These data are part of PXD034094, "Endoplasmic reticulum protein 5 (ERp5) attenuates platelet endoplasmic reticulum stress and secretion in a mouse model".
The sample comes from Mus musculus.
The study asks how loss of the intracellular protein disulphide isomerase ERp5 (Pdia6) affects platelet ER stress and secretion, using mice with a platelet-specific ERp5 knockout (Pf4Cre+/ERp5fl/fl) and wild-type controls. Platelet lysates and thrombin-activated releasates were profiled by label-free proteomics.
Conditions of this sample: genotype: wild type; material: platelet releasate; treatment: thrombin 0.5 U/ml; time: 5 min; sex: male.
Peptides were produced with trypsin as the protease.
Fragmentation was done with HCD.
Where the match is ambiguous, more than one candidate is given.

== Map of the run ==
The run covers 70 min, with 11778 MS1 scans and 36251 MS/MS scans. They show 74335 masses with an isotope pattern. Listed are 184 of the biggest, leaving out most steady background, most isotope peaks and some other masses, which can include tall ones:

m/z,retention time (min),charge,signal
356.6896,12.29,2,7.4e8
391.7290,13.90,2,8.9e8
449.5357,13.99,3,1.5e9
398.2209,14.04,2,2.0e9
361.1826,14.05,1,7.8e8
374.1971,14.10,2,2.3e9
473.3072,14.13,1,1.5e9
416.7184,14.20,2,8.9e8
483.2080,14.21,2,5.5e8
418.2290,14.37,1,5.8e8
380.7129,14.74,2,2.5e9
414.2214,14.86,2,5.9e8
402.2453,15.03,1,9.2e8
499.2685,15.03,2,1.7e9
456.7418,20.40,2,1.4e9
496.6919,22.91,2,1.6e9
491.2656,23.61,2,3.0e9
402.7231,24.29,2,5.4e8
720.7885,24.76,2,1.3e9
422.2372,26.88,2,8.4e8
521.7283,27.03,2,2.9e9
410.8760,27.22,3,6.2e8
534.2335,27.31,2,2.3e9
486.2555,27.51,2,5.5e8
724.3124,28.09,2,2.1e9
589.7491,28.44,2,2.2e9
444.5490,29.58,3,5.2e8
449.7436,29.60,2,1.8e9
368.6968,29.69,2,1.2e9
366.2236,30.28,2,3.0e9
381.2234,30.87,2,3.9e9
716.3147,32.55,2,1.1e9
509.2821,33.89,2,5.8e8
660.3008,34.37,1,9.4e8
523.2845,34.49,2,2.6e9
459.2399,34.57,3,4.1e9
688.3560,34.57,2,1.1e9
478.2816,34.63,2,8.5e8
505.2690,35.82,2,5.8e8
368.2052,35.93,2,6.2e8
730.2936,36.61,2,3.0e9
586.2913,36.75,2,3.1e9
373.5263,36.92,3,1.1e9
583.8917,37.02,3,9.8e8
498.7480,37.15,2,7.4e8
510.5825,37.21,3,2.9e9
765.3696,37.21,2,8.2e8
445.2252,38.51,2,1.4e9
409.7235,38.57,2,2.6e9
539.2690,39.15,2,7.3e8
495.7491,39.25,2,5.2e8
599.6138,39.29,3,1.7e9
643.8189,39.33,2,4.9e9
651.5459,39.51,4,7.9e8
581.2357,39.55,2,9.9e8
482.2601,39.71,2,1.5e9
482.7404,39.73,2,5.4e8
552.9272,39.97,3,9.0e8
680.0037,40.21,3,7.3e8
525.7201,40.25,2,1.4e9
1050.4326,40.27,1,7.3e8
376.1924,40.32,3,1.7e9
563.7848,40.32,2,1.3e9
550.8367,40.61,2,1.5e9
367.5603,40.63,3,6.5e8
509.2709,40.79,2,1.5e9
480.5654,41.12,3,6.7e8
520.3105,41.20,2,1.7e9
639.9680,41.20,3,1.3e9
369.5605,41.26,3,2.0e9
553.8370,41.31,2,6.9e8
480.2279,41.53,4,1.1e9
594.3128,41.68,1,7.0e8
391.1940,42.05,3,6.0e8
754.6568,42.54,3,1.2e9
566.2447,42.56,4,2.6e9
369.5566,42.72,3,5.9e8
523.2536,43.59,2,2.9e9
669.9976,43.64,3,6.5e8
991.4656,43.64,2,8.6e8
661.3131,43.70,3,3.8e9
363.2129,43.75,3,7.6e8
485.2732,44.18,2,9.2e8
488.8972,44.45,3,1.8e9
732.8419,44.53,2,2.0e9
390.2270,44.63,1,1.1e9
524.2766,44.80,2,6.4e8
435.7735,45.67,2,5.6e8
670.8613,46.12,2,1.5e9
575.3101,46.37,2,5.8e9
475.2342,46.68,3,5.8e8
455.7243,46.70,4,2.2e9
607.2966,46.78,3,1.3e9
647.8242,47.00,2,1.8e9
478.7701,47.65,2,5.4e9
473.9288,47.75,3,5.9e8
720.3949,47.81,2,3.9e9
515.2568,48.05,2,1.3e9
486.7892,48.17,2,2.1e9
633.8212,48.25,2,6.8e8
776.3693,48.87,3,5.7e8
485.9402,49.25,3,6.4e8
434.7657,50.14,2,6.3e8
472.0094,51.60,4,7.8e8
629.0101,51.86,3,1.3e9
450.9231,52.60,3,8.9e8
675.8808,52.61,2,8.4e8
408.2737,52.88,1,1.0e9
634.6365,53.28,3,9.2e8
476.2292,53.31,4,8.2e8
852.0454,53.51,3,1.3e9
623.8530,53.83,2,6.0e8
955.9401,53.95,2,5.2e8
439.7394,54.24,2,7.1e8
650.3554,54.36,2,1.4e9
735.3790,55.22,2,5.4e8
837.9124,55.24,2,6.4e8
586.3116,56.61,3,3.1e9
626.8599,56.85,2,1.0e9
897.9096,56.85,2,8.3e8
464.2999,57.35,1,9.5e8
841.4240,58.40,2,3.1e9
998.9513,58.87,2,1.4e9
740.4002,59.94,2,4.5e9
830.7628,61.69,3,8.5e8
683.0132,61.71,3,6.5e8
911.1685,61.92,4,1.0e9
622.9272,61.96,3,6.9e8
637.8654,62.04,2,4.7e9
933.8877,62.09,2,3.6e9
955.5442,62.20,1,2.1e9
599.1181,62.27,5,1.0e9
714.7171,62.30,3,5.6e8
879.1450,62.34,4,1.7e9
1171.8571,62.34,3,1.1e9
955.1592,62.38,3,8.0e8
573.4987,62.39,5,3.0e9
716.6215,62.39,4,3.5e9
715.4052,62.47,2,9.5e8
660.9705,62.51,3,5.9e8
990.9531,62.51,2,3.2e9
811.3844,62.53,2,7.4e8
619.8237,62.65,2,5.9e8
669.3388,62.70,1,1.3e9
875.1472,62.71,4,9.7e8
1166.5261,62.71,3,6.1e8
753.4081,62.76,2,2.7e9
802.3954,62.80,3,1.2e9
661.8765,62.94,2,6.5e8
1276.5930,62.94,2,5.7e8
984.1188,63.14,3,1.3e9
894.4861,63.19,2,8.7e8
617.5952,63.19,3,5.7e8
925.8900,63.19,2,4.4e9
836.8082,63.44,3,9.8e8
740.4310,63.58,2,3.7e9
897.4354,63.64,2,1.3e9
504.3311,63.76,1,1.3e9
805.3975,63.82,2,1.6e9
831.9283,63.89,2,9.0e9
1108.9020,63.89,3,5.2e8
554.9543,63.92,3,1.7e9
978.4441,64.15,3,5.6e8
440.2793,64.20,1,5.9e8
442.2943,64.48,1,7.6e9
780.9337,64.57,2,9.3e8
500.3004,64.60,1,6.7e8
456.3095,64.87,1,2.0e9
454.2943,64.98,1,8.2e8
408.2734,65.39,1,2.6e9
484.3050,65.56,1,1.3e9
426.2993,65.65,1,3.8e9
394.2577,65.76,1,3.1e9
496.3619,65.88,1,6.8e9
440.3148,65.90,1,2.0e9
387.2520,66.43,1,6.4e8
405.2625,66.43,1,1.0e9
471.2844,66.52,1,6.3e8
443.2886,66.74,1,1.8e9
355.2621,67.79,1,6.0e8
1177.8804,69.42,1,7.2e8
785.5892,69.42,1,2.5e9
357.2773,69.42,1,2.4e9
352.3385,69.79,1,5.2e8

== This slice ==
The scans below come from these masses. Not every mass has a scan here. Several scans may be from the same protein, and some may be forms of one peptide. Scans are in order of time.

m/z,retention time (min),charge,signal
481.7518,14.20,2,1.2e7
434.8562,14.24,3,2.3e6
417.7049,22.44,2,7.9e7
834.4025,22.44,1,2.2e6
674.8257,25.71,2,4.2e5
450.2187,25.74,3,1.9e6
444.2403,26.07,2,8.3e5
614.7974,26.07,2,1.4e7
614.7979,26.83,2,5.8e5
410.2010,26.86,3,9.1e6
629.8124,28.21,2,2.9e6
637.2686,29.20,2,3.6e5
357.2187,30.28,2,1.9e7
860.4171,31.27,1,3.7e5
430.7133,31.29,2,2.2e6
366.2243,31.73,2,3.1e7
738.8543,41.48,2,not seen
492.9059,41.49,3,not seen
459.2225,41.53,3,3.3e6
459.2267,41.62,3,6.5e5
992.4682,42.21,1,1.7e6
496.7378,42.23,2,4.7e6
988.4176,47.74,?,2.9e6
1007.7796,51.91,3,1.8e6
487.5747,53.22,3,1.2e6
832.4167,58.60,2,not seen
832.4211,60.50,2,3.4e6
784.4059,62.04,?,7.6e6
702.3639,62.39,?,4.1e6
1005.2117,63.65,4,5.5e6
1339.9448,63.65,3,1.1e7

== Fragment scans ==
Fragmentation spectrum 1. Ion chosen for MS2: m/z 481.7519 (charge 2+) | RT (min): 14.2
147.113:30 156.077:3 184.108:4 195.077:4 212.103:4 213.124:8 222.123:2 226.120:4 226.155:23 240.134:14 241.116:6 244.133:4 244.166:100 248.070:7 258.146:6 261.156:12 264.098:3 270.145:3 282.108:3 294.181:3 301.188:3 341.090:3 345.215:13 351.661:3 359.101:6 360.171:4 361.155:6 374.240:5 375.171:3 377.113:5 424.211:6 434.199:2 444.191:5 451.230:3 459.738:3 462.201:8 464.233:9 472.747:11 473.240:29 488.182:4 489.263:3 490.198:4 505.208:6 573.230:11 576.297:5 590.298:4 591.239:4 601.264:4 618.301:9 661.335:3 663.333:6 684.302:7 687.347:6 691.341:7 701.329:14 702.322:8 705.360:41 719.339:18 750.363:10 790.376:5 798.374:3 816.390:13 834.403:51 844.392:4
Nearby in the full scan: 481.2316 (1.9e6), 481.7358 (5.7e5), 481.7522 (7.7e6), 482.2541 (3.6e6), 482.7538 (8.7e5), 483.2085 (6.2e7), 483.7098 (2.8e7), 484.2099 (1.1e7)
Peak identities:
m/z 147.113: y1
m/z 244.166: y2
m/z 345.215: y3
m/z 705.360: y6
m/z 834.403: y7
m/z 258.146: b2
m/z 505.208: b4
m/z 719.339: b6
m/z 360.171: b6^2
m/z 816.390: b7
m/z 226.155: y2-H2O
m/z 687.347: y6-H2O
m/z 240.134: b2-H2O
m/z 241.116: b2-NH3
m/z 488.182: b4-NH3
m/z 601.264: b5-NH3
m/z 701.329: b6-H2O
m/z 351.661: b6-NH3^2
m/z 798.374: b7-H2O
m/z 691.341: a6
m/z 472.747: precursor-H2O^2
m/z 473.240: precursor-NH3^2
m/z 248.070: internal-SC[Carbamidomethyl]
m/z 359.101: internal-ESC[Carbamidomethyl]-H2O
m/z 361.155: internal-SC[Carbamidomethyl]L
m/z 375.171: internal-C[Carbamidomethyl]LT
m/z 377.113: internal-ESC[Carbamidomethyl]
m/z 462.201: internal-SC[Carbamidomethyl]LT
m/z 490.198: internal-ESC[Carbamidomethyl]L
Candidate peptides:
1) KESC[Carbamidomethyl]LTPK 0.99
From: Albumin (Alb, P07724)

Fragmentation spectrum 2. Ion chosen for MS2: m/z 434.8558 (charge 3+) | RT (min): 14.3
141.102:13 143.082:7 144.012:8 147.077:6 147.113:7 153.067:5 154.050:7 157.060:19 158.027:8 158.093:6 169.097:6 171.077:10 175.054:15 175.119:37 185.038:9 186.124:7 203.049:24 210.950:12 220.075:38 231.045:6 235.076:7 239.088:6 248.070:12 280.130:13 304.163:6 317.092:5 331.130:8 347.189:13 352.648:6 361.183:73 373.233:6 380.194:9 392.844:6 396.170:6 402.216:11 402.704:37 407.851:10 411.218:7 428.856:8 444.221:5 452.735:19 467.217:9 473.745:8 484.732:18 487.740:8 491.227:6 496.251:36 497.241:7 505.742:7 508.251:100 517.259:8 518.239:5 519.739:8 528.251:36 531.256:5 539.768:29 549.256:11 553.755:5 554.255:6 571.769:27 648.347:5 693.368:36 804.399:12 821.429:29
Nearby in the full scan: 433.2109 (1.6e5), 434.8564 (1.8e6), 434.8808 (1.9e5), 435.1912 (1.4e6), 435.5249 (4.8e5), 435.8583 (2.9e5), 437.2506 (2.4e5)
Peak identities:
m/z 175.119: y1
m/z 304.163: y2
m/z 361.183: y3
m/z 508.251: y4
m/z 693.368: y5
m/z 347.189: y5^2
m/z 821.429: y6
m/z 411.218: y6^2
m/z 484.732: y7^2
m/z 528.251: y8^2
m/z 571.769: y9^2
m/z 248.070: b2
m/z 158.093: y1-NH3
m/z 491.227: y4-NH3
m/z 804.399: y6-NH3
m/z 402.216: y6-H2O^2
m/z 402.704: y6-NH3^2
m/z 452.735: y7-CH4SO^2
m/z 496.251: y8-CH4SO^2
m/z 519.739: y8-NH3^2
m/z 539.768: y9-CH4SO^2
m/z 317.092: b3-H2O
m/z 220.075: a2
m/z 428.856: precursor-H2O^3
m/z 235.076: internal-SM[Oxidation]
Candidate peptides:
1) C[Carbamidomethyl]SSM[Oxidation]QK[Carbamidomethyl]FGER 0.90
From: Albumin (Alb, P07724)

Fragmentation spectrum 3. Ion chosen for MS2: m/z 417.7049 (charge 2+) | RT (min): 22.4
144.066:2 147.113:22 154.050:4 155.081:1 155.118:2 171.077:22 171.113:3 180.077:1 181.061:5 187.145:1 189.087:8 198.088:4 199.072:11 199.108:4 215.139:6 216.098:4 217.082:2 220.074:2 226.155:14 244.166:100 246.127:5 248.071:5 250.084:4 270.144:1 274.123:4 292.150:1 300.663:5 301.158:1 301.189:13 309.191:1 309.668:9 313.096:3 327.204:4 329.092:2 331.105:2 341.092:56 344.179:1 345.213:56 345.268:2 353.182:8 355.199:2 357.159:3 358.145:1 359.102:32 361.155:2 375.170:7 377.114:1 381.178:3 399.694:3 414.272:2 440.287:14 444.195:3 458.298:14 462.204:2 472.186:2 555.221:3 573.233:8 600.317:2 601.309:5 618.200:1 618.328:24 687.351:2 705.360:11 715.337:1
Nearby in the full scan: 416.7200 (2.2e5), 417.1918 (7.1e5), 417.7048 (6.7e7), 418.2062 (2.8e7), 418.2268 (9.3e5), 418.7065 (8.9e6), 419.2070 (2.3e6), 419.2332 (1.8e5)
Relative to scan 1, this peptide measures about 128.09 Da lighter. Recurring here: scan 1's y1, y2, y3 and y6. Shifted by that mass: scan 1's b4 to 377.114 (b3 here).
Peak identities:
m/z 147.113: y1
m/z 244.166: y2
m/z 345.213: y3
m/z 458.298: y4
m/z 618.328: y5
m/z 309.668: y5^2
m/z 705.360: y6
m/z 353.182: y6^2
m/z 217.082: b2
m/z 377.114: b3
m/z 226.155: y2-H2O
m/z 327.204: y3-H2O
m/z 440.287: y4-H2O
m/z 600.317: y5-H2O
m/z 300.663: y5-H2O^2
m/z 301.158: y5-NH3^2
m/z 687.351: y6-H2O
m/z 344.179: y6-H2O^2
m/z 199.072: b2-H2O
m/z 359.102: b3-H2O
m/z 472.186: b4-H2O
m/z 573.233: b5-H2O
m/z 189.087: a2
m/z 171.113: internal-TP-CO
m/z 187.145: internal-LT-CO
m/z 199.108: internal-TP
m/z 215.139: internal-LT
m/z 220.074: internal-SC[Carbamidomethyl]-CO
m/z 246.127: internal-C[Carbamidomethyl]L-CO
m/z 248.071: internal-SC[Carbamidomethyl]
m/z 274.123: internal-C[Carbamidomethyl]L
m/z 357.159: internal-C[Carbamidomethyl]LT-H2O
m/z 361.155: internal-SC[Carbamidomethyl]L
m/z 375.170: internal-C[Carbamidomethyl]LT
m/z 462.204: internal-SC[Carbamidomethyl]LT
Candidate peptides:
1) ESC[Carbamidomethyl]LTPK 0.99
From: Albumin (Alb, P07724)

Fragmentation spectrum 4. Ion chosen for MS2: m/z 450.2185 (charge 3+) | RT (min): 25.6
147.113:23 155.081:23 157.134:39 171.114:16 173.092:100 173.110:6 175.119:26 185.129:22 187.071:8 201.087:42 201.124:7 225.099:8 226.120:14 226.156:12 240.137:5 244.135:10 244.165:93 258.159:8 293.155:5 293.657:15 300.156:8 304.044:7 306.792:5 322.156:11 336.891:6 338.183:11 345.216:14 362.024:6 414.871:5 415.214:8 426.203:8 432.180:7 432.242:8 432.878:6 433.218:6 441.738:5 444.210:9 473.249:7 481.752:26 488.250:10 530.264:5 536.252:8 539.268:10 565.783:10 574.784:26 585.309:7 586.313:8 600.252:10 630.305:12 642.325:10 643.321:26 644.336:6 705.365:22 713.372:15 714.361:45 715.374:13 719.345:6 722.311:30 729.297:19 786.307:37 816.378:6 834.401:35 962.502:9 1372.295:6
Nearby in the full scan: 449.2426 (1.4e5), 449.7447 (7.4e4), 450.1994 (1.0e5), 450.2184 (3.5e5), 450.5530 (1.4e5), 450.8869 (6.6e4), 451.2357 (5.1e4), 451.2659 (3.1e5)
Relative to scan 1, the neutral mass is about 386.14 Da heavier. Recurring here: scan 1's y1, y2, y3, y6 and y7.
Peak identities:
m/z 147.113: y1
m/z 244.165: y2
m/z 345.216: y3
m/z 173.110: y3^2
m/z 705.365: y6
m/z 834.401: y7
m/z 962.502: y8
m/z 481.752: y8^2
m/z 539.268: y9^2
m/z 574.784: y10^2
m/z 201.087: b2
m/z 226.156: y2-H2O
m/z 530.264: y9-H2O^2
m/z 565.783: y10-H2O^2
m/z 630.305: y11-H2O^2
m/z 173.092: a2
m/z 444.210: precursor-H2O^3
m/z 187.071: internal-AD
Candidate peptides:
1) AEADKESC[Carbamidomethyl]LTPK 0.99
From: Albumin (Alb, P07724)

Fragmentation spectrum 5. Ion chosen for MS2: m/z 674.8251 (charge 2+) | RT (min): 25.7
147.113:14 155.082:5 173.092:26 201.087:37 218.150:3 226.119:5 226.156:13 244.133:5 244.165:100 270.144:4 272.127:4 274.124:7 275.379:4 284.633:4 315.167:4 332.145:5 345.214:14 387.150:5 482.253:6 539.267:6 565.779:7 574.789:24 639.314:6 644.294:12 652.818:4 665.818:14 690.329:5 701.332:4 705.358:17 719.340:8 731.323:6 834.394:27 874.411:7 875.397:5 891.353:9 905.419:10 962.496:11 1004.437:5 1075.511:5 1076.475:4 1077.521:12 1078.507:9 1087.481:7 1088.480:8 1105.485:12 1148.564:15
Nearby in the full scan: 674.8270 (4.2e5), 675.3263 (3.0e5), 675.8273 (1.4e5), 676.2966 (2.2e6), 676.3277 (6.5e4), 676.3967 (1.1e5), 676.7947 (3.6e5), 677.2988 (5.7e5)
Same neutral mass as scan 4, in a different charge state and at about the same time. Recurring here: that scan's y1, y2, y3, y6, y7, y8, y9^2 and y10^2.
Peak identities:
m/z 147.113: y1
m/z 244.165: y2
m/z 345.214: y3
m/z 705.358: y6
m/z 834.394: y7
m/z 962.496: y8
m/z 1077.521: y9
m/z 539.267: y9^2
m/z 1148.564: y10
m/z 574.789: y10^2
m/z 639.314: y11^2
m/z 201.087: b2
m/z 272.127: b3
m/z 387.150: b4
m/z 644.294: b6
m/z 731.323: b7
m/z 891.353: b8
m/z 1004.437: b9
m/z 1105.485: b10
m/z 226.156: y2-H2O
m/z 565.779: y10-H2O^2
m/z 1087.481: b10-H2O
m/z 173.092: a2
m/z 244.133: a3
m/z 665.818: precursor-H2O^2
m/z 274.124: internal-C[Carbamidomethyl]L
m/z 315.167: internal-ADK
m/z 1088.480: b10-H2O 13C
Candidate peptides:
1) AEADKESC[Carbamidomethyl]LTPK 0.99
From: Albumin (Alb, P07724)

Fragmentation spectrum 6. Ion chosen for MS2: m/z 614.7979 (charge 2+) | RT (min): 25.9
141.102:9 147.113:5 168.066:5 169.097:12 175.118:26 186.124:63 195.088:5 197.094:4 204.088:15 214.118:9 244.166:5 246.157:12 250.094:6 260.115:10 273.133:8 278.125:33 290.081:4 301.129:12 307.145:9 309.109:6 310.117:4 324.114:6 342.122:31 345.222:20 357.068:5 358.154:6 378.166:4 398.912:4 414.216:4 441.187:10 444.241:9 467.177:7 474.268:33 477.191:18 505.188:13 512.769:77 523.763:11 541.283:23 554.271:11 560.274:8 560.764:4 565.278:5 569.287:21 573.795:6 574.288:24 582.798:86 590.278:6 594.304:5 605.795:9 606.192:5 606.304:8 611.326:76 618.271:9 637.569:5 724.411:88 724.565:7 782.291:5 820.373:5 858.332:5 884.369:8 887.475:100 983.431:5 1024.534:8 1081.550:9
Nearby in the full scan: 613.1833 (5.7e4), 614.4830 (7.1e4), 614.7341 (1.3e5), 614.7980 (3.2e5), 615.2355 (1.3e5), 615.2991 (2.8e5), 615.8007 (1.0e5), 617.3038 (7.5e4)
Peak identities:
m/z 175.118: y1
m/z 246.157: y2
m/z 345.222: y3
m/z 474.268: y4
m/z 611.326: y5
m/z 724.411: y6
m/z 887.475: y7
m/z 444.241: y7^2
m/z 1024.534: y8
m/z 512.769: y8^2
m/z 1081.550: y9
m/z 541.283: y9^2
m/z 342.122: b3
m/z 505.188: b4
m/z 618.271: b5
m/z 378.166: b6^2
m/z 884.369: b7
m/z 983.431: b8
m/z 594.304: y5-NH3
m/z 278.125: b3-CH4SO
m/z 324.114: b3-H2O
m/z 441.187: b4-CH4SO
m/z 554.271: b5-CH4SO
m/z 820.373: b7-CH4SO
m/z 477.191: a4
m/z 590.278: a5
m/z 582.798: precursor-CH4SO^2
m/z 605.795: precursor-H2O^2
m/z 195.088: internal-GH
m/z 273.133: internal-HY-CO
m/z 301.129: internal-HY
m/z 358.154: internal-GHY
m/z 414.216: internal-HYL
Candidate peptides:
1) M[Oxidation]GHYLHEVAR 0.99
From: Albumin (Alb, P07724)

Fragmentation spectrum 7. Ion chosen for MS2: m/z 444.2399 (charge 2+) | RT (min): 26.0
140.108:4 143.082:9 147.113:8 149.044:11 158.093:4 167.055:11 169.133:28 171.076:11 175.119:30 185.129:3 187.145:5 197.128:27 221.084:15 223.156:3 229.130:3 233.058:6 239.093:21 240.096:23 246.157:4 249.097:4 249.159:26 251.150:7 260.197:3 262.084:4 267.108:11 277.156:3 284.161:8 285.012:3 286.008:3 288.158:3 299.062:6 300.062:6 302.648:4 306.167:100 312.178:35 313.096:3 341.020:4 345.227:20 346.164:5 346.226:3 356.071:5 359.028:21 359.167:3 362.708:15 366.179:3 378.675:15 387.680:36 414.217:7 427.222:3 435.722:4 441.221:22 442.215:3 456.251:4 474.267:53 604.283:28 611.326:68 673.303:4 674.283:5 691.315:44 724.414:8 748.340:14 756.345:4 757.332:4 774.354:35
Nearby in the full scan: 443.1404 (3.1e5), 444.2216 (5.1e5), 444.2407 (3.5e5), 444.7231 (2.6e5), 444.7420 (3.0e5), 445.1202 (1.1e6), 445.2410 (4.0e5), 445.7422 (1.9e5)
Against scan 6, the neutral mass is about 341.12 Da lighter. The two peak together, so the shorter may have broken off the longer in the ion source. The peaks in common include that scan's y1, y2, y3, y4, y5 and y6. Shifted by that mass: scan 6's b5 to 277.156 (b2 here).
Peak identities:
m/z 175.119: y1
m/z 246.157: y2
m/z 345.227: y3
m/z 474.267: y4
m/z 611.326: y5
m/z 306.167: y5^2
m/z 724.414: y6
m/z 362.708: y6^2
m/z 277.156: b2
m/z 414.217: b3
m/z 158.093: y1-NH3
m/z 229.130: y2-NH3
m/z 456.251: y4-H2O
m/z 249.159: a2
m/z 435.722: precursor-NH3^2
m/z 366.179: internal-HEV
Candidate peptides:
1) YLHEVAR 0.99
From: Albumin (Alb, P07724) (or a close relative)

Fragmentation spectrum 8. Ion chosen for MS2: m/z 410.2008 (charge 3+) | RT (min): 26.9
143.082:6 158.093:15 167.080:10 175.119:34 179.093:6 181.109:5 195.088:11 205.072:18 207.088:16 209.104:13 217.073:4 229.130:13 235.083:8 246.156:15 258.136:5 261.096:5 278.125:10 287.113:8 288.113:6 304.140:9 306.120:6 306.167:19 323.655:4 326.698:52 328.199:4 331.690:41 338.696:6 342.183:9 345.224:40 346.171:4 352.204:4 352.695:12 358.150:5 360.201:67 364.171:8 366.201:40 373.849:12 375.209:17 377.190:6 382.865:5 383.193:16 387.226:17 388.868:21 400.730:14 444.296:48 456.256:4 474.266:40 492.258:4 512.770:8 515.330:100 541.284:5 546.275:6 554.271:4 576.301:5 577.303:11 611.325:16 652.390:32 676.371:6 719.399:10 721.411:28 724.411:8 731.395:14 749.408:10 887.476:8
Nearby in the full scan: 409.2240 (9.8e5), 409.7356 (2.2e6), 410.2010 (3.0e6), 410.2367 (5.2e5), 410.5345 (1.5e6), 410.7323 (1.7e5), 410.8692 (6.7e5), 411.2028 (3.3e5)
Same neutral mass as scan 6, at another charge. The peaks in common include that scan's y2, y3, y4, y5, y6, y7, y8^2 and y9^2.
Peak identities:
m/z 175.119: y1
m/z 246.156: y2
m/z 345.224: y3
m/z 474.266: y4
m/z 611.325: y5
m/z 306.167: y5^2
m/z 724.411: y6
m/z 887.476: y7
m/z 512.770: y8^2
m/z 342.183: y8^3
m/z 541.284: y9^2
m/z 158.093: y1-NH3
m/z 229.130: y2-NH3
m/z 328.199: y3-NH3
m/z 456.256: y4-H2O
m/z 278.125: b3-CH4SO
m/z 554.271: b5-CH4SO
m/z 388.868: precursor-CH4SO^3
m/z 358.150: internal-GHY
Candidate peptides:
1) M[Oxidation]GHYLHEVAR 0.98
From: Albumin (Alb, P07724)

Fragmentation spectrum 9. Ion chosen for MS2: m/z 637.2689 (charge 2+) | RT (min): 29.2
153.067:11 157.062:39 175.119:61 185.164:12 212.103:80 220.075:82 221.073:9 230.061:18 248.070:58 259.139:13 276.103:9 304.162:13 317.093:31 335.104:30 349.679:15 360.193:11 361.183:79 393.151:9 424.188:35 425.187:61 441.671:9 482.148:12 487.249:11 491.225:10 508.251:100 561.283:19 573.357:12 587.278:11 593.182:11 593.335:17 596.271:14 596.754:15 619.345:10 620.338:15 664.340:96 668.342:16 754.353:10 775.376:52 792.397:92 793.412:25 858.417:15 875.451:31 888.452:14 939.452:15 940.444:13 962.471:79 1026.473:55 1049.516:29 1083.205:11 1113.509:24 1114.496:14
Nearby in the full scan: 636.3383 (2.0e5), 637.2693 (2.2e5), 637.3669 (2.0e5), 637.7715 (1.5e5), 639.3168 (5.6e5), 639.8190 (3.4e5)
Compared with scan 2, the neutral mass is about 29.02 Da lighter. Recurring here: scan 2's b2, y1, y2, y3 and y4. Moved by the same mass: that scan's y5 to 664.340, y6 to 792.397.
Peak identities:
m/z 175.119: y1
m/z 304.162: y2
m/z 361.183: y3
m/z 508.251: y4
m/z 664.340: y5
m/z 792.397: y6
m/z 939.452: y7
m/z 1026.473: y8
m/z 1113.509: y9
m/z 248.070: b2
m/z 335.104: b3
m/z 491.225: y4-NH3
m/z 775.376: y6-NH3
m/z 962.471: y8-CH4SO
m/z 230.061: b2-H2O
m/z 317.093: b3-H2O
m/z 220.075: a2
m/z 276.103: internal-M[Oxidation]Q
Candidate peptides:
1) C[Carbamidomethyl]SSM[Oxidation]QK[Formyl]FGER 0.90
From: Albumin (Alb, P07724)

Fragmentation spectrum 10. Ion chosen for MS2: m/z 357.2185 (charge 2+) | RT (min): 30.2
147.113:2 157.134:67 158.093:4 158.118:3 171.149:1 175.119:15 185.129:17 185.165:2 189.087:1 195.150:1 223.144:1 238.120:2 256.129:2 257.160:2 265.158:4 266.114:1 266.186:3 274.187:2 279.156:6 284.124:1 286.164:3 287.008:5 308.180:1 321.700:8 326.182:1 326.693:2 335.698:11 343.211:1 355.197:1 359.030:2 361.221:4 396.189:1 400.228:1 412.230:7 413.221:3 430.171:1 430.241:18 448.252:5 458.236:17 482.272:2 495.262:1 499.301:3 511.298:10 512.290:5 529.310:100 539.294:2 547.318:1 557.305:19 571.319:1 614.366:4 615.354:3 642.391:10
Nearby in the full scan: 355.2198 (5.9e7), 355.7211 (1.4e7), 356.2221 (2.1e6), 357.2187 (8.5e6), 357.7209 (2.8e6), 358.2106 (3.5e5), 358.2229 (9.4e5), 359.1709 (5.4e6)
Peak identities:
m/z 175.119: y1
m/z 274.187: y2
m/z 343.211: y3
m/z 430.241: y4
m/z 529.310: y5
m/z 265.158: y5^2
m/z 642.391: y6
m/z 321.700: y6^2
m/z 185.129: b2
m/z 158.093: y1-NH3
m/z 257.160: y2-NH3
m/z 326.182: y3-NH3
m/z 412.230: y4-H2O
m/z 511.298: y5-H2O
m/z 266.186: b3-H2O
m/z 157.134: a2
m/z 238.120: internal-VSS[Dehydrated]-H2O
m/z 256.129: internal-VSS[Dehydrated]
m/z 355.197: internal-VSS[Dehydrated]V
Candidate peptides:
1) ALVSS[Dehydrated]VR 0.55
2) ALVS[Dehydrated]SVR 0.35
Too few site-determining ions to place the modification firmly.
From: Albumin (Alb, P07724)

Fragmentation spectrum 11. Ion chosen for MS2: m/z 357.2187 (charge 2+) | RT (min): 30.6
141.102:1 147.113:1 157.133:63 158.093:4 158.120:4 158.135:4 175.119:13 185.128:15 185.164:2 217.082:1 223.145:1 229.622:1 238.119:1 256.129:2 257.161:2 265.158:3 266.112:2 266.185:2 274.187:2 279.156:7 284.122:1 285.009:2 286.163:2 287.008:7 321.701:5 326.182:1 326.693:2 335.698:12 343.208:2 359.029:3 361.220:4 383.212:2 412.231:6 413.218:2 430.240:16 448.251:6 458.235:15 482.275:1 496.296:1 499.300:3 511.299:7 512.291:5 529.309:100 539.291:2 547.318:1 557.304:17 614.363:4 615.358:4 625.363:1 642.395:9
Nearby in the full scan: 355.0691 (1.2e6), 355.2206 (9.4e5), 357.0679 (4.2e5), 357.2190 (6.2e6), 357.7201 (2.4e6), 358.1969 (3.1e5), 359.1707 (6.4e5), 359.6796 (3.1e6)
Peak identities:
m/z 175.119: y1
m/z 274.187: y2
m/z 361.220: y3
m/z 430.240: y4
m/z 529.309: y5
m/z 265.158: y5^2
m/z 642.395: y6
m/z 321.701: y6^2
m/z 185.128: b2
m/z 158.093: y1-NH3
m/z 257.161: y2-NH3
m/z 343.208: y3-H2O
m/z 412.231: y4-H2O
m/z 413.218: y4-NH3
m/z 511.299: y5-H2O
m/z 625.363: y6-NH3
m/z 266.185: b3-H2O
m/z 157.133: a2
m/z 238.119: internal-VS[Dehydrated]S-H2O
m/z 256.129: internal-VS[Dehydrated]S
m/z 158.135: a2 13C
Candidate peptides:
1) ALVS[Dehydrated]SVR 0.60
2) ALVSS[Dehydrated]VR 0.30
Too few site-determining ions to place the modification firmly.
From: Albumin (Alb, P07724)

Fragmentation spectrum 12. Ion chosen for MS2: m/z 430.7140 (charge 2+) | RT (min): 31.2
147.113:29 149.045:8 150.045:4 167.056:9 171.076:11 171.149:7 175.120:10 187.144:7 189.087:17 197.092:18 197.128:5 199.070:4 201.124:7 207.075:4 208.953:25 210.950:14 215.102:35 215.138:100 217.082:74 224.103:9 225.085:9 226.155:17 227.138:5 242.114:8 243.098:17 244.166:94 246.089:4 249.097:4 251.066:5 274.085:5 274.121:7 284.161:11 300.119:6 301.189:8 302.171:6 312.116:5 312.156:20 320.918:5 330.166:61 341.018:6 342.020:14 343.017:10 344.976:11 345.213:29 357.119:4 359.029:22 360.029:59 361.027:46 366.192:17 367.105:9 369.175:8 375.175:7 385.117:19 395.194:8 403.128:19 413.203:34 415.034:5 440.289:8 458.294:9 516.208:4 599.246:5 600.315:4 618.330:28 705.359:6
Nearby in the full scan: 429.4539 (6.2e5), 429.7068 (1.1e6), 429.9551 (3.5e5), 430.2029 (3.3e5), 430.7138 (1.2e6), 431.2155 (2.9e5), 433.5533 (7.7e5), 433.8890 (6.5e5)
Against scan 3, the neutral mass is about 26.02 Da heavier. Shared peaks include scan 3's y1, y2, y3, y4, y5 and y6. Moved by the same mass: scan 3's b2 to 243.098, b3 to 403.128.
Peak identities:
m/z 147.113: y1
m/z 244.166: y2
m/z 345.213: y3
m/z 458.294: y4
m/z 618.330: y5
m/z 705.359: y6
m/z 243.098: b2
m/z 403.128: b3
m/z 516.208: b4
m/z 226.155: y2-H2O
m/z 227.138: y2-NH3
m/z 440.289: y4-H2O
m/z 600.315: y5-H2O
m/z 225.085: b2-H2O
m/z 385.117: b3-H2O
m/z 599.246: b5-H2O
m/z 215.102: a2
Candidate peptides:
1) [Delta:H(2)C(2)]-ESC[Carbamidomethyl]LTPK 0.90
From: Albumin (Alb, P07724)

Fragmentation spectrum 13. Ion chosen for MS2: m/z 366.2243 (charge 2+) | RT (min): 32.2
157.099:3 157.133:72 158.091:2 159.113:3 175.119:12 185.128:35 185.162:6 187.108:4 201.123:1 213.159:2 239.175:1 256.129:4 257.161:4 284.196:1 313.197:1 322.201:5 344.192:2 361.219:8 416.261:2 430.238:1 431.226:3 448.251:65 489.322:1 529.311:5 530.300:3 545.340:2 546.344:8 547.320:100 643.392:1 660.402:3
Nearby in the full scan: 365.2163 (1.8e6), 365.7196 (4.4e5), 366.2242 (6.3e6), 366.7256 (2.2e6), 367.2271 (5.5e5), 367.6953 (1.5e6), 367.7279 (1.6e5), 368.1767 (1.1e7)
Peak identities:
m/z 175.119: y1
m/z 361.219: y3
m/z 448.251: y4
m/z 547.320: y5
m/z 660.402: y6
m/z 185.128: b2
m/z 284.196: b3
m/z 158.091: y1-NH3
m/z 257.161: y2-NH3
m/z 344.192: y3-NH3
m/z 430.238: y4-H2O
m/z 431.226: y4-NH3
m/z 529.311: y5-H2O
m/z 157.133: a2
m/z 159.113: internal-VS-CO
m/z 187.108: internal-VS
m/z 213.159: internal-LV
Candidate peptides:
1) ALVSSVR 0.99
From: Albumin (Alb, P07724)

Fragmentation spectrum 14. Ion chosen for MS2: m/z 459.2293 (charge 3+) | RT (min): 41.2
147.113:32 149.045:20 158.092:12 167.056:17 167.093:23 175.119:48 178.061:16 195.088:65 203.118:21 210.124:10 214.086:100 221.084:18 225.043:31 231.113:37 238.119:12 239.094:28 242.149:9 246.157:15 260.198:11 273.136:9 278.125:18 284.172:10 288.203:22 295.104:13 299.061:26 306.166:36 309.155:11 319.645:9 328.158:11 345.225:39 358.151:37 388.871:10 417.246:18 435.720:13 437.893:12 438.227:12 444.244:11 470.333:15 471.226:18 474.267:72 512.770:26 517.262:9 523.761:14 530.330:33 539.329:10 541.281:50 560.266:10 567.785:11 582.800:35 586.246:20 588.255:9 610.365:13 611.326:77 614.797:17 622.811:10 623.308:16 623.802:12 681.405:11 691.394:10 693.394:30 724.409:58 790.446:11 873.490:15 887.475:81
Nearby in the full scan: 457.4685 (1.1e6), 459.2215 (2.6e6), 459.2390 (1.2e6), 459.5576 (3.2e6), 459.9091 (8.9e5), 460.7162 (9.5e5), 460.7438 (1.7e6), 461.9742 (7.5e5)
Compared with scan 6, this peptide measures about 147.08 Da heavier. The peaks in common include scan 6's y3, y4, y5, y6, y7, y7^2, y8^2 and y9^2.
Peak identities:
m/z 175.119: y1
m/z 246.157: y2
m/z 345.225: y3
m/z 474.267: y4
m/z 611.326: y5
m/z 306.166: y5^2
m/z 724.409: y6
m/z 887.475: y7
m/z 444.244: y7^2
m/z 512.770: y8^2
m/z 541.281: y9^2
m/z 614.797: y10^2
m/z 158.092: y1-NH3
m/z 582.800: y10-CH4SO^2
m/z 231.113: b2-CH4SO
m/z 588.255: b5-CH4SO
m/z 437.893: precursor-CH4SO^3
m/z 358.151: internal-GHY
m/z 438.227: precursor-CH4SO^3 13C
Candidate peptides:
1) FM[Oxidation]GHYLHEVAR 0.90
From: Albumin (Alb, P07724)

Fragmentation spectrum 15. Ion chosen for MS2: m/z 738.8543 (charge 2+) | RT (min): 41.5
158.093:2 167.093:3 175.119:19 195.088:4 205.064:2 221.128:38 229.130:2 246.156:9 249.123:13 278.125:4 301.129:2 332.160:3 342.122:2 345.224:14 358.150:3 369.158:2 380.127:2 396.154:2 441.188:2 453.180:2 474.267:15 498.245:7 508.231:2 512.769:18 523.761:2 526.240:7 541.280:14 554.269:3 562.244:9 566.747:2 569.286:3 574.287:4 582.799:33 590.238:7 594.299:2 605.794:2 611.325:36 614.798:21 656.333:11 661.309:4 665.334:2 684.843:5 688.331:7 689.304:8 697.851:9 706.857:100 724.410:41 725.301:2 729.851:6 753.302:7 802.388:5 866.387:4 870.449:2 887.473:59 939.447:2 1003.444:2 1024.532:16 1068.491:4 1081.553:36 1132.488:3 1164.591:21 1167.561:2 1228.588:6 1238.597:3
Relative to scan 14, the neutral mass is about 101.03 Da heavier. Recurring here: scan 14's y3, y4, y5, y6, y7, y8^2, y9^2 and y10^2.
Peak identities:
m/z 175.119: y1
m/z 246.156: y2
m/z 345.224: y3
m/z 474.267: y4
m/z 611.325: y5
m/z 724.410: y6
m/z 887.473: y7
m/z 1024.532: y8
m/z 512.769: y8^2
m/z 1081.553: y9
m/z 541.280: y9^2
m/z 1228.588: y10
m/z 614.798: y10^2
m/z 688.331: y11^2
m/z 249.123: b2
m/z 396.154: b3
m/z 453.180: b4
m/z 590.238: b5
m/z 753.302: b6
m/z 866.387: b7
m/z 1003.444: b8
m/z 1132.488: b9
m/z 566.747: b9^2
m/z 158.093: y1-NH3
m/z 229.130: y2-NH3
m/z 594.299: y5-NH3
m/z 870.449: y7-NH3
m/z 1164.591: y10-CH4SO
m/z 582.799: y10-CH4SO^2
m/z 605.794: y10-H2O^2
m/z 656.333: y11-CH4SO^2
m/z 332.160: b3-CH4SO
m/z 526.240: b5-CH4SO
m/z 689.304: b6-CH4SO
m/z 802.388: b7-CH4SO
m/z 939.447: b8-CH4SO
m/z 1068.491: b9-CH4SO
m/z 1167.561: b10-CH4SO
m/z 1238.597: b11-CH4SO
m/z 221.128: a2
m/z 562.244: a5
m/z 706.857: precursor-CH4SO^2
m/z 729.851: precursor-H2O^2
m/z 167.093: internal-GH-CO
m/z 195.088: internal-GH
m/z 205.064: internal-M[Oxidation]G
m/z 301.129: internal-HY
m/z 342.122: internal-M[Oxidation]GH
m/z 358.150: internal-GHY
Candidate peptides:
1) TFM[Oxidation]GHYLHEVAR 0.99
From: Albumin (Alb, P07724)

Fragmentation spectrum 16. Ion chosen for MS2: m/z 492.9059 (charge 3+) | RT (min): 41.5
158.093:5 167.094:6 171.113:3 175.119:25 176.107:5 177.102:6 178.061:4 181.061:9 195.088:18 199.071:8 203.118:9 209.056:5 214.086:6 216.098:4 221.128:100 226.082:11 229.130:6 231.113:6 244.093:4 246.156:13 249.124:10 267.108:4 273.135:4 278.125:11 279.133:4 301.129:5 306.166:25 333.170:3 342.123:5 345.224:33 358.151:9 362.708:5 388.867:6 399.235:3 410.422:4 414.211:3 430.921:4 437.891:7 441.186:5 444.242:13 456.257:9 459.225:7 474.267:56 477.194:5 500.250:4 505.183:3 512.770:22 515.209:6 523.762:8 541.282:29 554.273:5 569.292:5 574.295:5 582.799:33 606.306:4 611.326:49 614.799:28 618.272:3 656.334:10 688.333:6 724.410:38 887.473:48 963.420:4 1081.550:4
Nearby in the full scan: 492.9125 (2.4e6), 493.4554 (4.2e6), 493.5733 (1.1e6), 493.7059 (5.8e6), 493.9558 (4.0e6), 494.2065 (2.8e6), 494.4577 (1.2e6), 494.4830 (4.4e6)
The same neutral mass as scan 15, at another charge and at about the same time. Recurring here: scan 15's y5, y6, y7, y8^2, y9, y9^2, y10^2 and y11^2.
Peak identities:
m/z 175.119: y1
m/z 246.156: y2
m/z 345.224: y3
m/z 474.267: y4
m/z 611.326: y5
m/z 306.166: y5^2
m/z 724.410: y6
m/z 362.708: y6^2
m/z 887.473: y7
m/z 444.242: y7^2
m/z 512.770: y8^2
m/z 1081.550: y9
m/z 541.282: y9^2
m/z 614.799: y10^2
m/z 688.333: y11^2
m/z 459.225: y11^3
m/z 249.124: b2
m/z 158.093: y1-NH3
m/z 229.130: y2-NH3
m/z 456.257: y4-H2O
m/z 582.799: y10-CH4SO^2
m/z 656.334: y11-CH4SO^2
m/z 231.113: b2-H2O
m/z 221.128: a2
m/z 167.094: internal-GH-CO
m/z 171.113: internal-VA
m/z 195.088: internal-GH
m/z 267.108: internal-HE
m/z 273.135: internal-HY-CO
m/z 301.129: internal-HY
m/z 342.123: internal-M[Oxidation]GH
m/z 358.151: internal-GHY
m/z 414.211: internal-HYL
m/z 505.183: internal-M[Oxidation]GHY
Candidate peptides:
1) TFM[Oxidation]GHYLHEVAR 0.99
From: Albumin (Alb, P07724)

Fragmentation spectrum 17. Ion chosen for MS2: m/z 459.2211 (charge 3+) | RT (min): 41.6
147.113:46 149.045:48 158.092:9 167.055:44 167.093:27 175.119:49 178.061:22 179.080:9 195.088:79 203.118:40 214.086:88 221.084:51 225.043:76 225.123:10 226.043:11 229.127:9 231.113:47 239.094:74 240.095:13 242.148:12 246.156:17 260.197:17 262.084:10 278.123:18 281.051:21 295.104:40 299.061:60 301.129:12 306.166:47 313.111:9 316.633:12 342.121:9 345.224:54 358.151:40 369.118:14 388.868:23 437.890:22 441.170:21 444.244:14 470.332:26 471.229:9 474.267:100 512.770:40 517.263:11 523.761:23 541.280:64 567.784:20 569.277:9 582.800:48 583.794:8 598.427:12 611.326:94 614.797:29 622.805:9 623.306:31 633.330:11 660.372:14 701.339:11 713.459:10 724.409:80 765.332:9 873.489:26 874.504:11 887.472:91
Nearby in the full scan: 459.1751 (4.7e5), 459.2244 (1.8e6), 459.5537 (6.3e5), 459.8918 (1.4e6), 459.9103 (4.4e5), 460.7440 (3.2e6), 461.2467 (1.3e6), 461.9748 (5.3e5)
The same precursor as scan 14 and at about the same time. Recurring here: that scan's y5, y5^2, y6, y7, y7^2, y8^2, y9^2 and y10^2.
Peak identities:
m/z 175.119: y1
m/z 246.156: y2
m/z 345.224: y3
m/z 474.267: y4
m/z 611.326: y5
m/z 306.166: y5^2
m/z 724.409: y6
m/z 887.472: y7
m/z 444.244: y7^2
m/z 512.770: y8^2
m/z 541.280: y9^2
m/z 614.797: y10^2
m/z 765.332: b6
m/z 158.092: y1-NH3
m/z 229.127: y2-NH3
m/z 582.800: y10-CH4SO^2
m/z 231.113: b2-CH4SO
m/z 701.339: b6-CH4SO
m/z 437.890: precursor-CH4SO^3
m/z 342.121: internal-M[Oxidation]GH
m/z 358.151: internal-GHY
Candidate peptides:
1) FM[Oxidation]GHYLHEVAR 0.90
From: Albumin (Alb, P07724)

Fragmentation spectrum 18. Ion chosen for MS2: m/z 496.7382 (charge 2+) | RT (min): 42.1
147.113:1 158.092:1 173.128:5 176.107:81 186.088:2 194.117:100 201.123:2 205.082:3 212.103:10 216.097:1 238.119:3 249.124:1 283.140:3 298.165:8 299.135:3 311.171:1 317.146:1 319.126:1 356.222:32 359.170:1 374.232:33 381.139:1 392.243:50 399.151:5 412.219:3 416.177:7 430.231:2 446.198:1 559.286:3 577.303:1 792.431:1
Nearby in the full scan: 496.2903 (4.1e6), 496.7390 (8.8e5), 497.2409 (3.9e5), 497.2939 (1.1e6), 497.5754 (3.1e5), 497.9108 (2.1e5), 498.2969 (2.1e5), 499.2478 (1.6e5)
Peak identities:
m/z 205.082: y2
m/z 319.126: y3
m/z 416.177: y4
m/z 201.123: b2
m/z 430.231: b4
m/z 577.303: b5
m/z 399.151: y4-NH3
m/z 311.171: b3-H2O
m/z 412.219: b4-H2O
m/z 559.286: b5-H2O
m/z 173.128: a2
Candidate peptides:
1) LSQTFPNAD 0.90
From: Albumin (Alb, P07724)

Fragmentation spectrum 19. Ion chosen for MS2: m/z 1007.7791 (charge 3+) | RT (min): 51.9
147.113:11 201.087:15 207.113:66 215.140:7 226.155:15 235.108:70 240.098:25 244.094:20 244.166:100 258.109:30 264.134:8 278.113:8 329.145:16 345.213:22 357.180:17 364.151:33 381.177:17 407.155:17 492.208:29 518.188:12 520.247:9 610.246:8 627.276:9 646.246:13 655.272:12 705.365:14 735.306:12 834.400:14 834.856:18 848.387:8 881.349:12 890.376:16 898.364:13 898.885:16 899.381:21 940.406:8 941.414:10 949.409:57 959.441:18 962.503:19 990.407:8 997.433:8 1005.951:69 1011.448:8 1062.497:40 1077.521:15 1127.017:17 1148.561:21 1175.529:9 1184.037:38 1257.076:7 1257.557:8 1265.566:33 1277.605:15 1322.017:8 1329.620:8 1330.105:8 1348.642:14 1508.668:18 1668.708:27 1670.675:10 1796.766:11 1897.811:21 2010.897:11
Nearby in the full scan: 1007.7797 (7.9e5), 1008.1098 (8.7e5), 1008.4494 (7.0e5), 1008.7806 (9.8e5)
Against scan 5, the neutral mass is about 1672.68 Da heavier. Shared peaks include that scan's y1, y2, y3, y6, y7, y8, y9 and y10.
Peak identities:
m/z 147.113: y1
m/z 244.166: y2
m/z 345.213: y3
m/z 705.365: y6
m/z 834.400: y7
m/z 962.503: y8
m/z 1077.521: y9
m/z 1148.561: y10
m/z 1277.605: y11
m/z 1348.642: y12
m/z 1508.668: y13
m/z 1668.708: y14
m/z 834.856: y14^2
m/z 1796.766: y15
m/z 898.885: y15^2
m/z 1897.811: y16
m/z 949.409: y16^2
m/z 2010.897: y17
m/z 1005.951: y17^2
m/z 1062.497: y18^2
m/z 1127.017: y19^2
m/z 1184.037: y20^2
m/z 1265.566: y21^2
m/z 235.108: b2
m/z 364.151: b3
m/z 492.208: b4
m/z 655.272: b5
m/z 898.364: b7
m/z 1011.448: b8
m/z 226.155: y2-H2O
m/z 890.376: y15-NH3^2
m/z 940.406: y16-H2O^2
m/z 997.433: y17-NH3^2
m/z 1175.529: y20-NH3^2
m/z 207.113: a2
m/z 627.276: a5
m/z 201.087: internal-AE
m/z 215.140: internal-LT
m/z 240.098: internal-EQ-H2O
m/z 244.094: internal-NE
m/z 258.109: internal-EQ
m/z 278.113: internal-YN
m/z 329.145: internal-AEQ
m/z 357.180: internal-NEI
m/z 407.155: internal-YNE
m/z 899.381: y15^2 13C
Candidate peptides:
1) YAEQYNEILTQC[Carbamidomethyl]C[Carbamidomethyl]AEADKESC[Carbamidomethyl]LTPK 0.99
From: Albumin (Alb, P07724)

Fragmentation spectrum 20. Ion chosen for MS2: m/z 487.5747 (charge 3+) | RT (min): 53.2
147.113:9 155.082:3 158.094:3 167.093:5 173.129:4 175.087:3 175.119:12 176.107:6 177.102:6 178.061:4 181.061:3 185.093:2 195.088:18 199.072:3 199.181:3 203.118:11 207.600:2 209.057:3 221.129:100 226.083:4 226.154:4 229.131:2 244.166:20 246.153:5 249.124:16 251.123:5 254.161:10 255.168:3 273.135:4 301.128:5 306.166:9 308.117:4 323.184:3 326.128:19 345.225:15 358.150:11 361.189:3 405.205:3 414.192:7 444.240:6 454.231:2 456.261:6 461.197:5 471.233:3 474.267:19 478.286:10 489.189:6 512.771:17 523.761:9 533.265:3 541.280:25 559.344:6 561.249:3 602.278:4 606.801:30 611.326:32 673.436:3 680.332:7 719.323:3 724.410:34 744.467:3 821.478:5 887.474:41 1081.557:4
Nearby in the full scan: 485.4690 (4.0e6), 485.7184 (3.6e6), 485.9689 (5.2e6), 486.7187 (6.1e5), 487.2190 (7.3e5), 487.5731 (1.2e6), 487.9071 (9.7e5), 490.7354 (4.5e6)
Relative to scan 15, the neutral mass is about 15.99 Da lighter. Shared peaks include scan 15's y3, y4, y5, y6, y7, y8^2, y9 and y9^2. Shifted by that mass, divided by the ion's charge: that scan's y10^2 to 606.801, y11^2 to 680.332.
Peak identities:
m/z 175.119: y1
m/z 246.153: y2
m/z 345.225: y3
m/z 474.267: y4
m/z 611.326: y5
m/z 306.166: y5^2
m/z 724.410: y6
m/z 887.474: y7
m/z 444.240: y7^2
m/z 512.771: y8^2
m/z 1081.557: y9
m/z 541.280: y9^2
m/z 361.189: y9^3
m/z 606.801: y10^2
m/z 680.332: y11^2
m/z 249.124: b2
m/z 158.094: y1-NH3
m/z 229.131: y2-NH3
m/z 456.261: y4-H2O
m/z 221.129: a2
m/z 167.093: internal-GH-CO
m/z 195.088: internal-GH
m/z 273.135: internal-HY-CO
m/z 301.128: internal-HY
m/z 326.128: internal-MGH
m/z 358.150: internal-GHY
m/z 471.233: internal-GHYL
m/z 489.189: internal-MGHY
Candidate peptides:
1) TFMGHYLHEVAR 0.99
From: Albumin (Alb, P07724)

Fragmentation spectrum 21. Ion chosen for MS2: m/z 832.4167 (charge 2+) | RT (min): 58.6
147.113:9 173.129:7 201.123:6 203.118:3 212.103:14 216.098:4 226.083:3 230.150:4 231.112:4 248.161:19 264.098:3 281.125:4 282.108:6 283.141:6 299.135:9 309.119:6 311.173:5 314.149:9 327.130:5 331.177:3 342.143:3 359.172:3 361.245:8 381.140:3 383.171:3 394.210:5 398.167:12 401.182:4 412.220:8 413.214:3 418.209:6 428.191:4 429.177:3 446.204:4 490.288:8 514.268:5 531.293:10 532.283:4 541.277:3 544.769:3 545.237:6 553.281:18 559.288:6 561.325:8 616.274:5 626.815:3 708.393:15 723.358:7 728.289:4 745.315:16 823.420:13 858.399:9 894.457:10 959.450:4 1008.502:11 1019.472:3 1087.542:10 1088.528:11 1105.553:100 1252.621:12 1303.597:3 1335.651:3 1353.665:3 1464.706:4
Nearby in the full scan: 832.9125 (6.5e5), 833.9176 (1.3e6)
Peak identities:
m/z 147.113: y1
m/z 248.161: y2
m/z 361.245: y3
m/z 490.288: y4
m/z 561.325: y5
m/z 708.393: y6
m/z 823.420: y7
m/z 894.457: y8
m/z 1008.502: y9
m/z 1105.553: y10
m/z 553.281: y10^2
m/z 1252.621: y11
m/z 626.815: y11^2
m/z 1335.651: y12
m/z 201.123: b2
m/z 412.220: b4
m/z 559.288: b5
m/z 1303.597: b12
m/z 230.150: y2-H2O
m/z 1087.542: y10-H2O
m/z 1088.528: y10-NH3
m/z 544.769: y10-NH3^2
m/z 723.358: y13-H2O^2
m/z 311.173: b3-H2O
m/z 394.210: b4-H2O
m/z 541.277: b5-H2O
m/z 173.129: a2
m/z 531.293: a5
m/z 203.118: internal-T[Dehydrated]F-CO
m/z 212.103: internal-QT[Dehydrated]
m/z 216.098: internal-SQ
m/z 231.112: internal-T[Dehydrated]F
m/z 281.125: internal-SQT[Dehydrated]-H2O
m/z 283.141: internal-PNA
m/z 299.135: internal-SQT[Dehydrated]
m/z 359.172: internal-QT[Dehydrated]F
m/z 398.167: internal-PNAD
m/z 446.204: internal-SQT[Dehydrated]F
m/z 545.237: internal-PNADF
m/z 616.274: internal-PNADFA
Candidate peptides:
1) LSQT[Dehydrated]FPNADFAEITK 0.45
2) LS[Dehydrated]QTFPNADFAEITK 0.40
Too few site-determining ions to place the modification firmly.
From: Albumin (Alb, P07724)

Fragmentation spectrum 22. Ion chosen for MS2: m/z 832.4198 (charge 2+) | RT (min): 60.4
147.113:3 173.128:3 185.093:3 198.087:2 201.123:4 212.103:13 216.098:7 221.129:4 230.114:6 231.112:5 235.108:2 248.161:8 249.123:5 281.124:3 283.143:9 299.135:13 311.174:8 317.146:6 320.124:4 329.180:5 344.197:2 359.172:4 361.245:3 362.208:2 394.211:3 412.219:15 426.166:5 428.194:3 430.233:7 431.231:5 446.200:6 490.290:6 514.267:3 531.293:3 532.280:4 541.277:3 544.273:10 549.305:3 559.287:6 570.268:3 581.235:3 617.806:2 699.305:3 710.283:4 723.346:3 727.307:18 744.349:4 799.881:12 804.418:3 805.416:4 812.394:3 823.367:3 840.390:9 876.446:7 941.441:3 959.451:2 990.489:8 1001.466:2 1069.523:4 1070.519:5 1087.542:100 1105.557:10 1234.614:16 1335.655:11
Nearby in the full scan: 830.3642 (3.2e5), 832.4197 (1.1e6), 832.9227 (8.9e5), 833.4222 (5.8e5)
Against scan 18, this peptide measures about 671.36 Da heavier. The peaks in common include scan 18's b2 and b4. Moved by the same mass: scan 18's y2 to 876.446 (y8 here), y3 to 990.489 (y9 here), y4 to 1087.542 (y10 here).
Peak identities:
m/z 147.113: y1
m/z 248.161: y2
m/z 361.245: y3
m/z 490.290: y4
m/z 805.416: y7
m/z 876.446: y8
m/z 990.489: y9
m/z 1087.542: y10
m/z 544.273: y10^2
m/z 1234.614: y11
m/z 617.806: y11^2
m/z 1335.655: y12
m/z 201.123: b2
m/z 329.180: b3
m/z 430.233: b4
m/z 1069.523: y10-H2O
m/z 1070.519: y10-NH3
m/z 723.346: y13-H2O^2
m/z 311.174: b3-H2O
m/z 412.219: b4-H2O
m/z 559.287: b5-H2O
m/z 173.128: a2
m/z 198.087: internal-SQ-H2O
m/z 212.103: internal-PN
m/z 216.098: internal-SQ
m/z 221.129: internal-TF-CO
m/z 230.114: internal-QT
m/z 231.112: internal-TF-H2O
m/z 249.123: internal-TF
m/z 283.143: internal-PNA
m/z 299.135: internal-SQT-H2O
m/z 317.146: internal-SQT
m/z 359.172: internal-FPN
Candidate peptides:
1) LSQTFPNAD[Dehydrated]FAEITK 0.80
From: Albumin (Alb, P07724), if the peptide is right

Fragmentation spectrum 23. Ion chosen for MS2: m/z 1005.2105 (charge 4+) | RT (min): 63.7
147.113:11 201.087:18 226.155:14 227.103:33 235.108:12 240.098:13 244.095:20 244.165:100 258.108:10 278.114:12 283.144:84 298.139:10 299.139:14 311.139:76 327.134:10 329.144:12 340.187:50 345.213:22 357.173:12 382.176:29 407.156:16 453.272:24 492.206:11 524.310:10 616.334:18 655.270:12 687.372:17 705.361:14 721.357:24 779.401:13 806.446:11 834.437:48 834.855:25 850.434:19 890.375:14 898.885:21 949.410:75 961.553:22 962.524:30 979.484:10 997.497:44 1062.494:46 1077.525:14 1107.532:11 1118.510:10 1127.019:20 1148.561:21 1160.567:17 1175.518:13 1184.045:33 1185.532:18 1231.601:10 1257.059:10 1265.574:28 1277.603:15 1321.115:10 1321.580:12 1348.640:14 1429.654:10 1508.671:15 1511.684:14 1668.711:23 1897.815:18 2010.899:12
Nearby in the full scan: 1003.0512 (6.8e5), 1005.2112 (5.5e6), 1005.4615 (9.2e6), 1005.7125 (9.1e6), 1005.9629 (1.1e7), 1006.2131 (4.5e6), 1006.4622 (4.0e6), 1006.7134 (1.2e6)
Relative to scan 19, this peptide measures about 996.50 Da heavier. The peaks in common include that scan's y15^2, y16, y16^2, y17, y18^2, y19^2, y20^2 and y21^2. Shifted by that mass: scan 19's b2 to 1231.601 (b10 here).
Peak identities:
m/z 147.113: y1
m/z 244.165: y2
m/z 345.213: y3
m/z 705.361: y6
m/z 1077.525: y9
m/z 1148.561: y10
m/z 1277.603: y11
m/z 1348.640: y12
m/z 1508.671: y13
m/z 1668.711: y14
m/z 834.855: y14^2
m/z 898.885: y15^2
m/z 1897.815: y16
m/z 949.410: y16^2
m/z 2010.899: y17
m/z 1062.494: y18^2
m/z 1127.019: y19^2
m/z 1184.045: y20^2
m/z 1265.574: y21^2
m/z 311.139: b2
m/z 382.176: b3
m/z 721.357: b6
m/z 834.437: b7
m/z 997.497: b8
m/z 1160.567: b9
m/z 1231.601: b10
m/z 226.155: y2-H2O
m/z 890.375: y15-NH3^2
m/z 1118.510: y19-NH3^2
m/z 1175.518: y20-NH3^2
m/z 1257.059: y21-NH3^2
m/z 979.484: b8-H2O
m/z 283.144: a2
m/z 806.446: a7
m/z 201.087: internal-AE
m/z 227.103: internal-PE
m/z 235.108: internal-YA
m/z 240.098: internal-EQ-H2O
m/z 244.095: internal-NE
m/z 258.108: internal-EQ
m/z 278.114: internal-YN
m/z 298.139: internal-APE
m/z 299.139: internal-YY-CO
m/z 327.134: internal-YY
m/z 329.144: internal-AEQ
m/z 340.187: internal-PEL
m/z 407.156: internal-YNE
m/z 453.272: internal-PELL
m/z 492.206: internal-YAEQ
m/z 616.334: internal-PELLY
m/z 779.401: internal-PELLYY
Candidate peptides:
1) FYAPELLYYAEQYNEILTQC[Carbamidomethyl]C[Carbamidomethyl]AEADKESC[Carbamidomethyl]LTPK 0.99
From: Albumin (Alb, P07724)

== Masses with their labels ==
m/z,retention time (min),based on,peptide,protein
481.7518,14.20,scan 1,KESC[Carbamidomethyl]LTPK,Alb
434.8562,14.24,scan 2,C[Carbamidomethyl]SSM[Oxidation]QK[Carbamidomethyl]FGER,Alb
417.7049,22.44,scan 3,ESC[Carbamidomethyl]LTPK,Alb
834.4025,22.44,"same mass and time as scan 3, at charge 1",ESC[Carbamidomethyl]LTPK,Alb
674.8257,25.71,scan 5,AEADKESC[Carbamidomethyl]LTPK,Alb
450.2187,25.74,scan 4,AEADKESC[Carbamidomethyl]LTPK,Alb
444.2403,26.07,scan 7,YLHEVAR,Alb (or a close relative)
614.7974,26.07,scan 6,M[Oxidation]GHYLHEVAR,Alb
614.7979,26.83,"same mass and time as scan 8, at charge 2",M[Oxidation]GHYLHEVAR,Alb
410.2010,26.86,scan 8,M[Oxidation]GHYLHEVAR,Alb
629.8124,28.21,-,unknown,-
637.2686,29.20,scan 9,C[Carbamidomethyl]SSM[Oxidation]QK[Formyl]FGER,Alb
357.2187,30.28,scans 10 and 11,ALVS[Dehydrated]SVR (site uncertain),Alb
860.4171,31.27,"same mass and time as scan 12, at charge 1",[Delta:H(2)C(2)]-ESC[Carbamidomethyl]LTPK,Alb
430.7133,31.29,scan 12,[Delta:H(2)C(2)]-ESC[Carbamidomethyl]LTPK,Alb
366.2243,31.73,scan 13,ALVSSVR,Alb
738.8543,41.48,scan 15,TFM[Oxidation]GHYLHEVAR,Alb
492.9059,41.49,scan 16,TFM[Oxidation]GHYLHEVAR,Alb
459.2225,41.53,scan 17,FM[Oxidation]GHYLHEVAR,Alb
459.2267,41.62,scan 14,FM[Oxidation]GHYLHEVAR,Alb
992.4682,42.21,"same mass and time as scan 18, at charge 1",LSQTFPNAD,Alb
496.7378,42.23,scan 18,LSQTFPNAD,Alb
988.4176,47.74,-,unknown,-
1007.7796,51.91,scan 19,YAEQYNEILTQC[Carbamidomethyl]C[Carbamidomethyl]AEADKESC[Carbamidomethyl]LTPK,Alb
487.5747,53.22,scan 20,TFMGHYLHEVAR,Alb
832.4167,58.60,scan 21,LSQT[Dehydrated]FPNADFAEITK (site uncertain),Alb
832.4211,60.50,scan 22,LSQTFPNAD[Dehydrated]FAEITK (uncertain),"Alb, if the peptide is right"
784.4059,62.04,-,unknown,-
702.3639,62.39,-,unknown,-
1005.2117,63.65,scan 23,FYAPELLYYAEQYNEILTQC[Carbamidomethyl]C[Carbamidomethyl]AEADKESC[Carbamidomethyl]LTPK,Alb
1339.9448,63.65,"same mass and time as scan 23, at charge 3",FYAPELLYYAEQYNEILTQC[Carbamidomethyl]C[Carbamidomethyl]AEADKESC[Carbamidomethyl]LTPK,Alb

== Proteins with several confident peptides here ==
- Scans 1, 2, 3, 4, 5, 6, 7, 8, 9, 10, 11, 12, 13, 14, 15, 16, 17, 18, 19, 20, 21 and 23: 13 peptides of Albumin (Alb, P07724). These scans cover residues 157-168, 173-205, 213-219, 224-233 and 243-257 of its 608 residues. 1 of the peptides could also come from a close relative. Scan 22 may belong here too.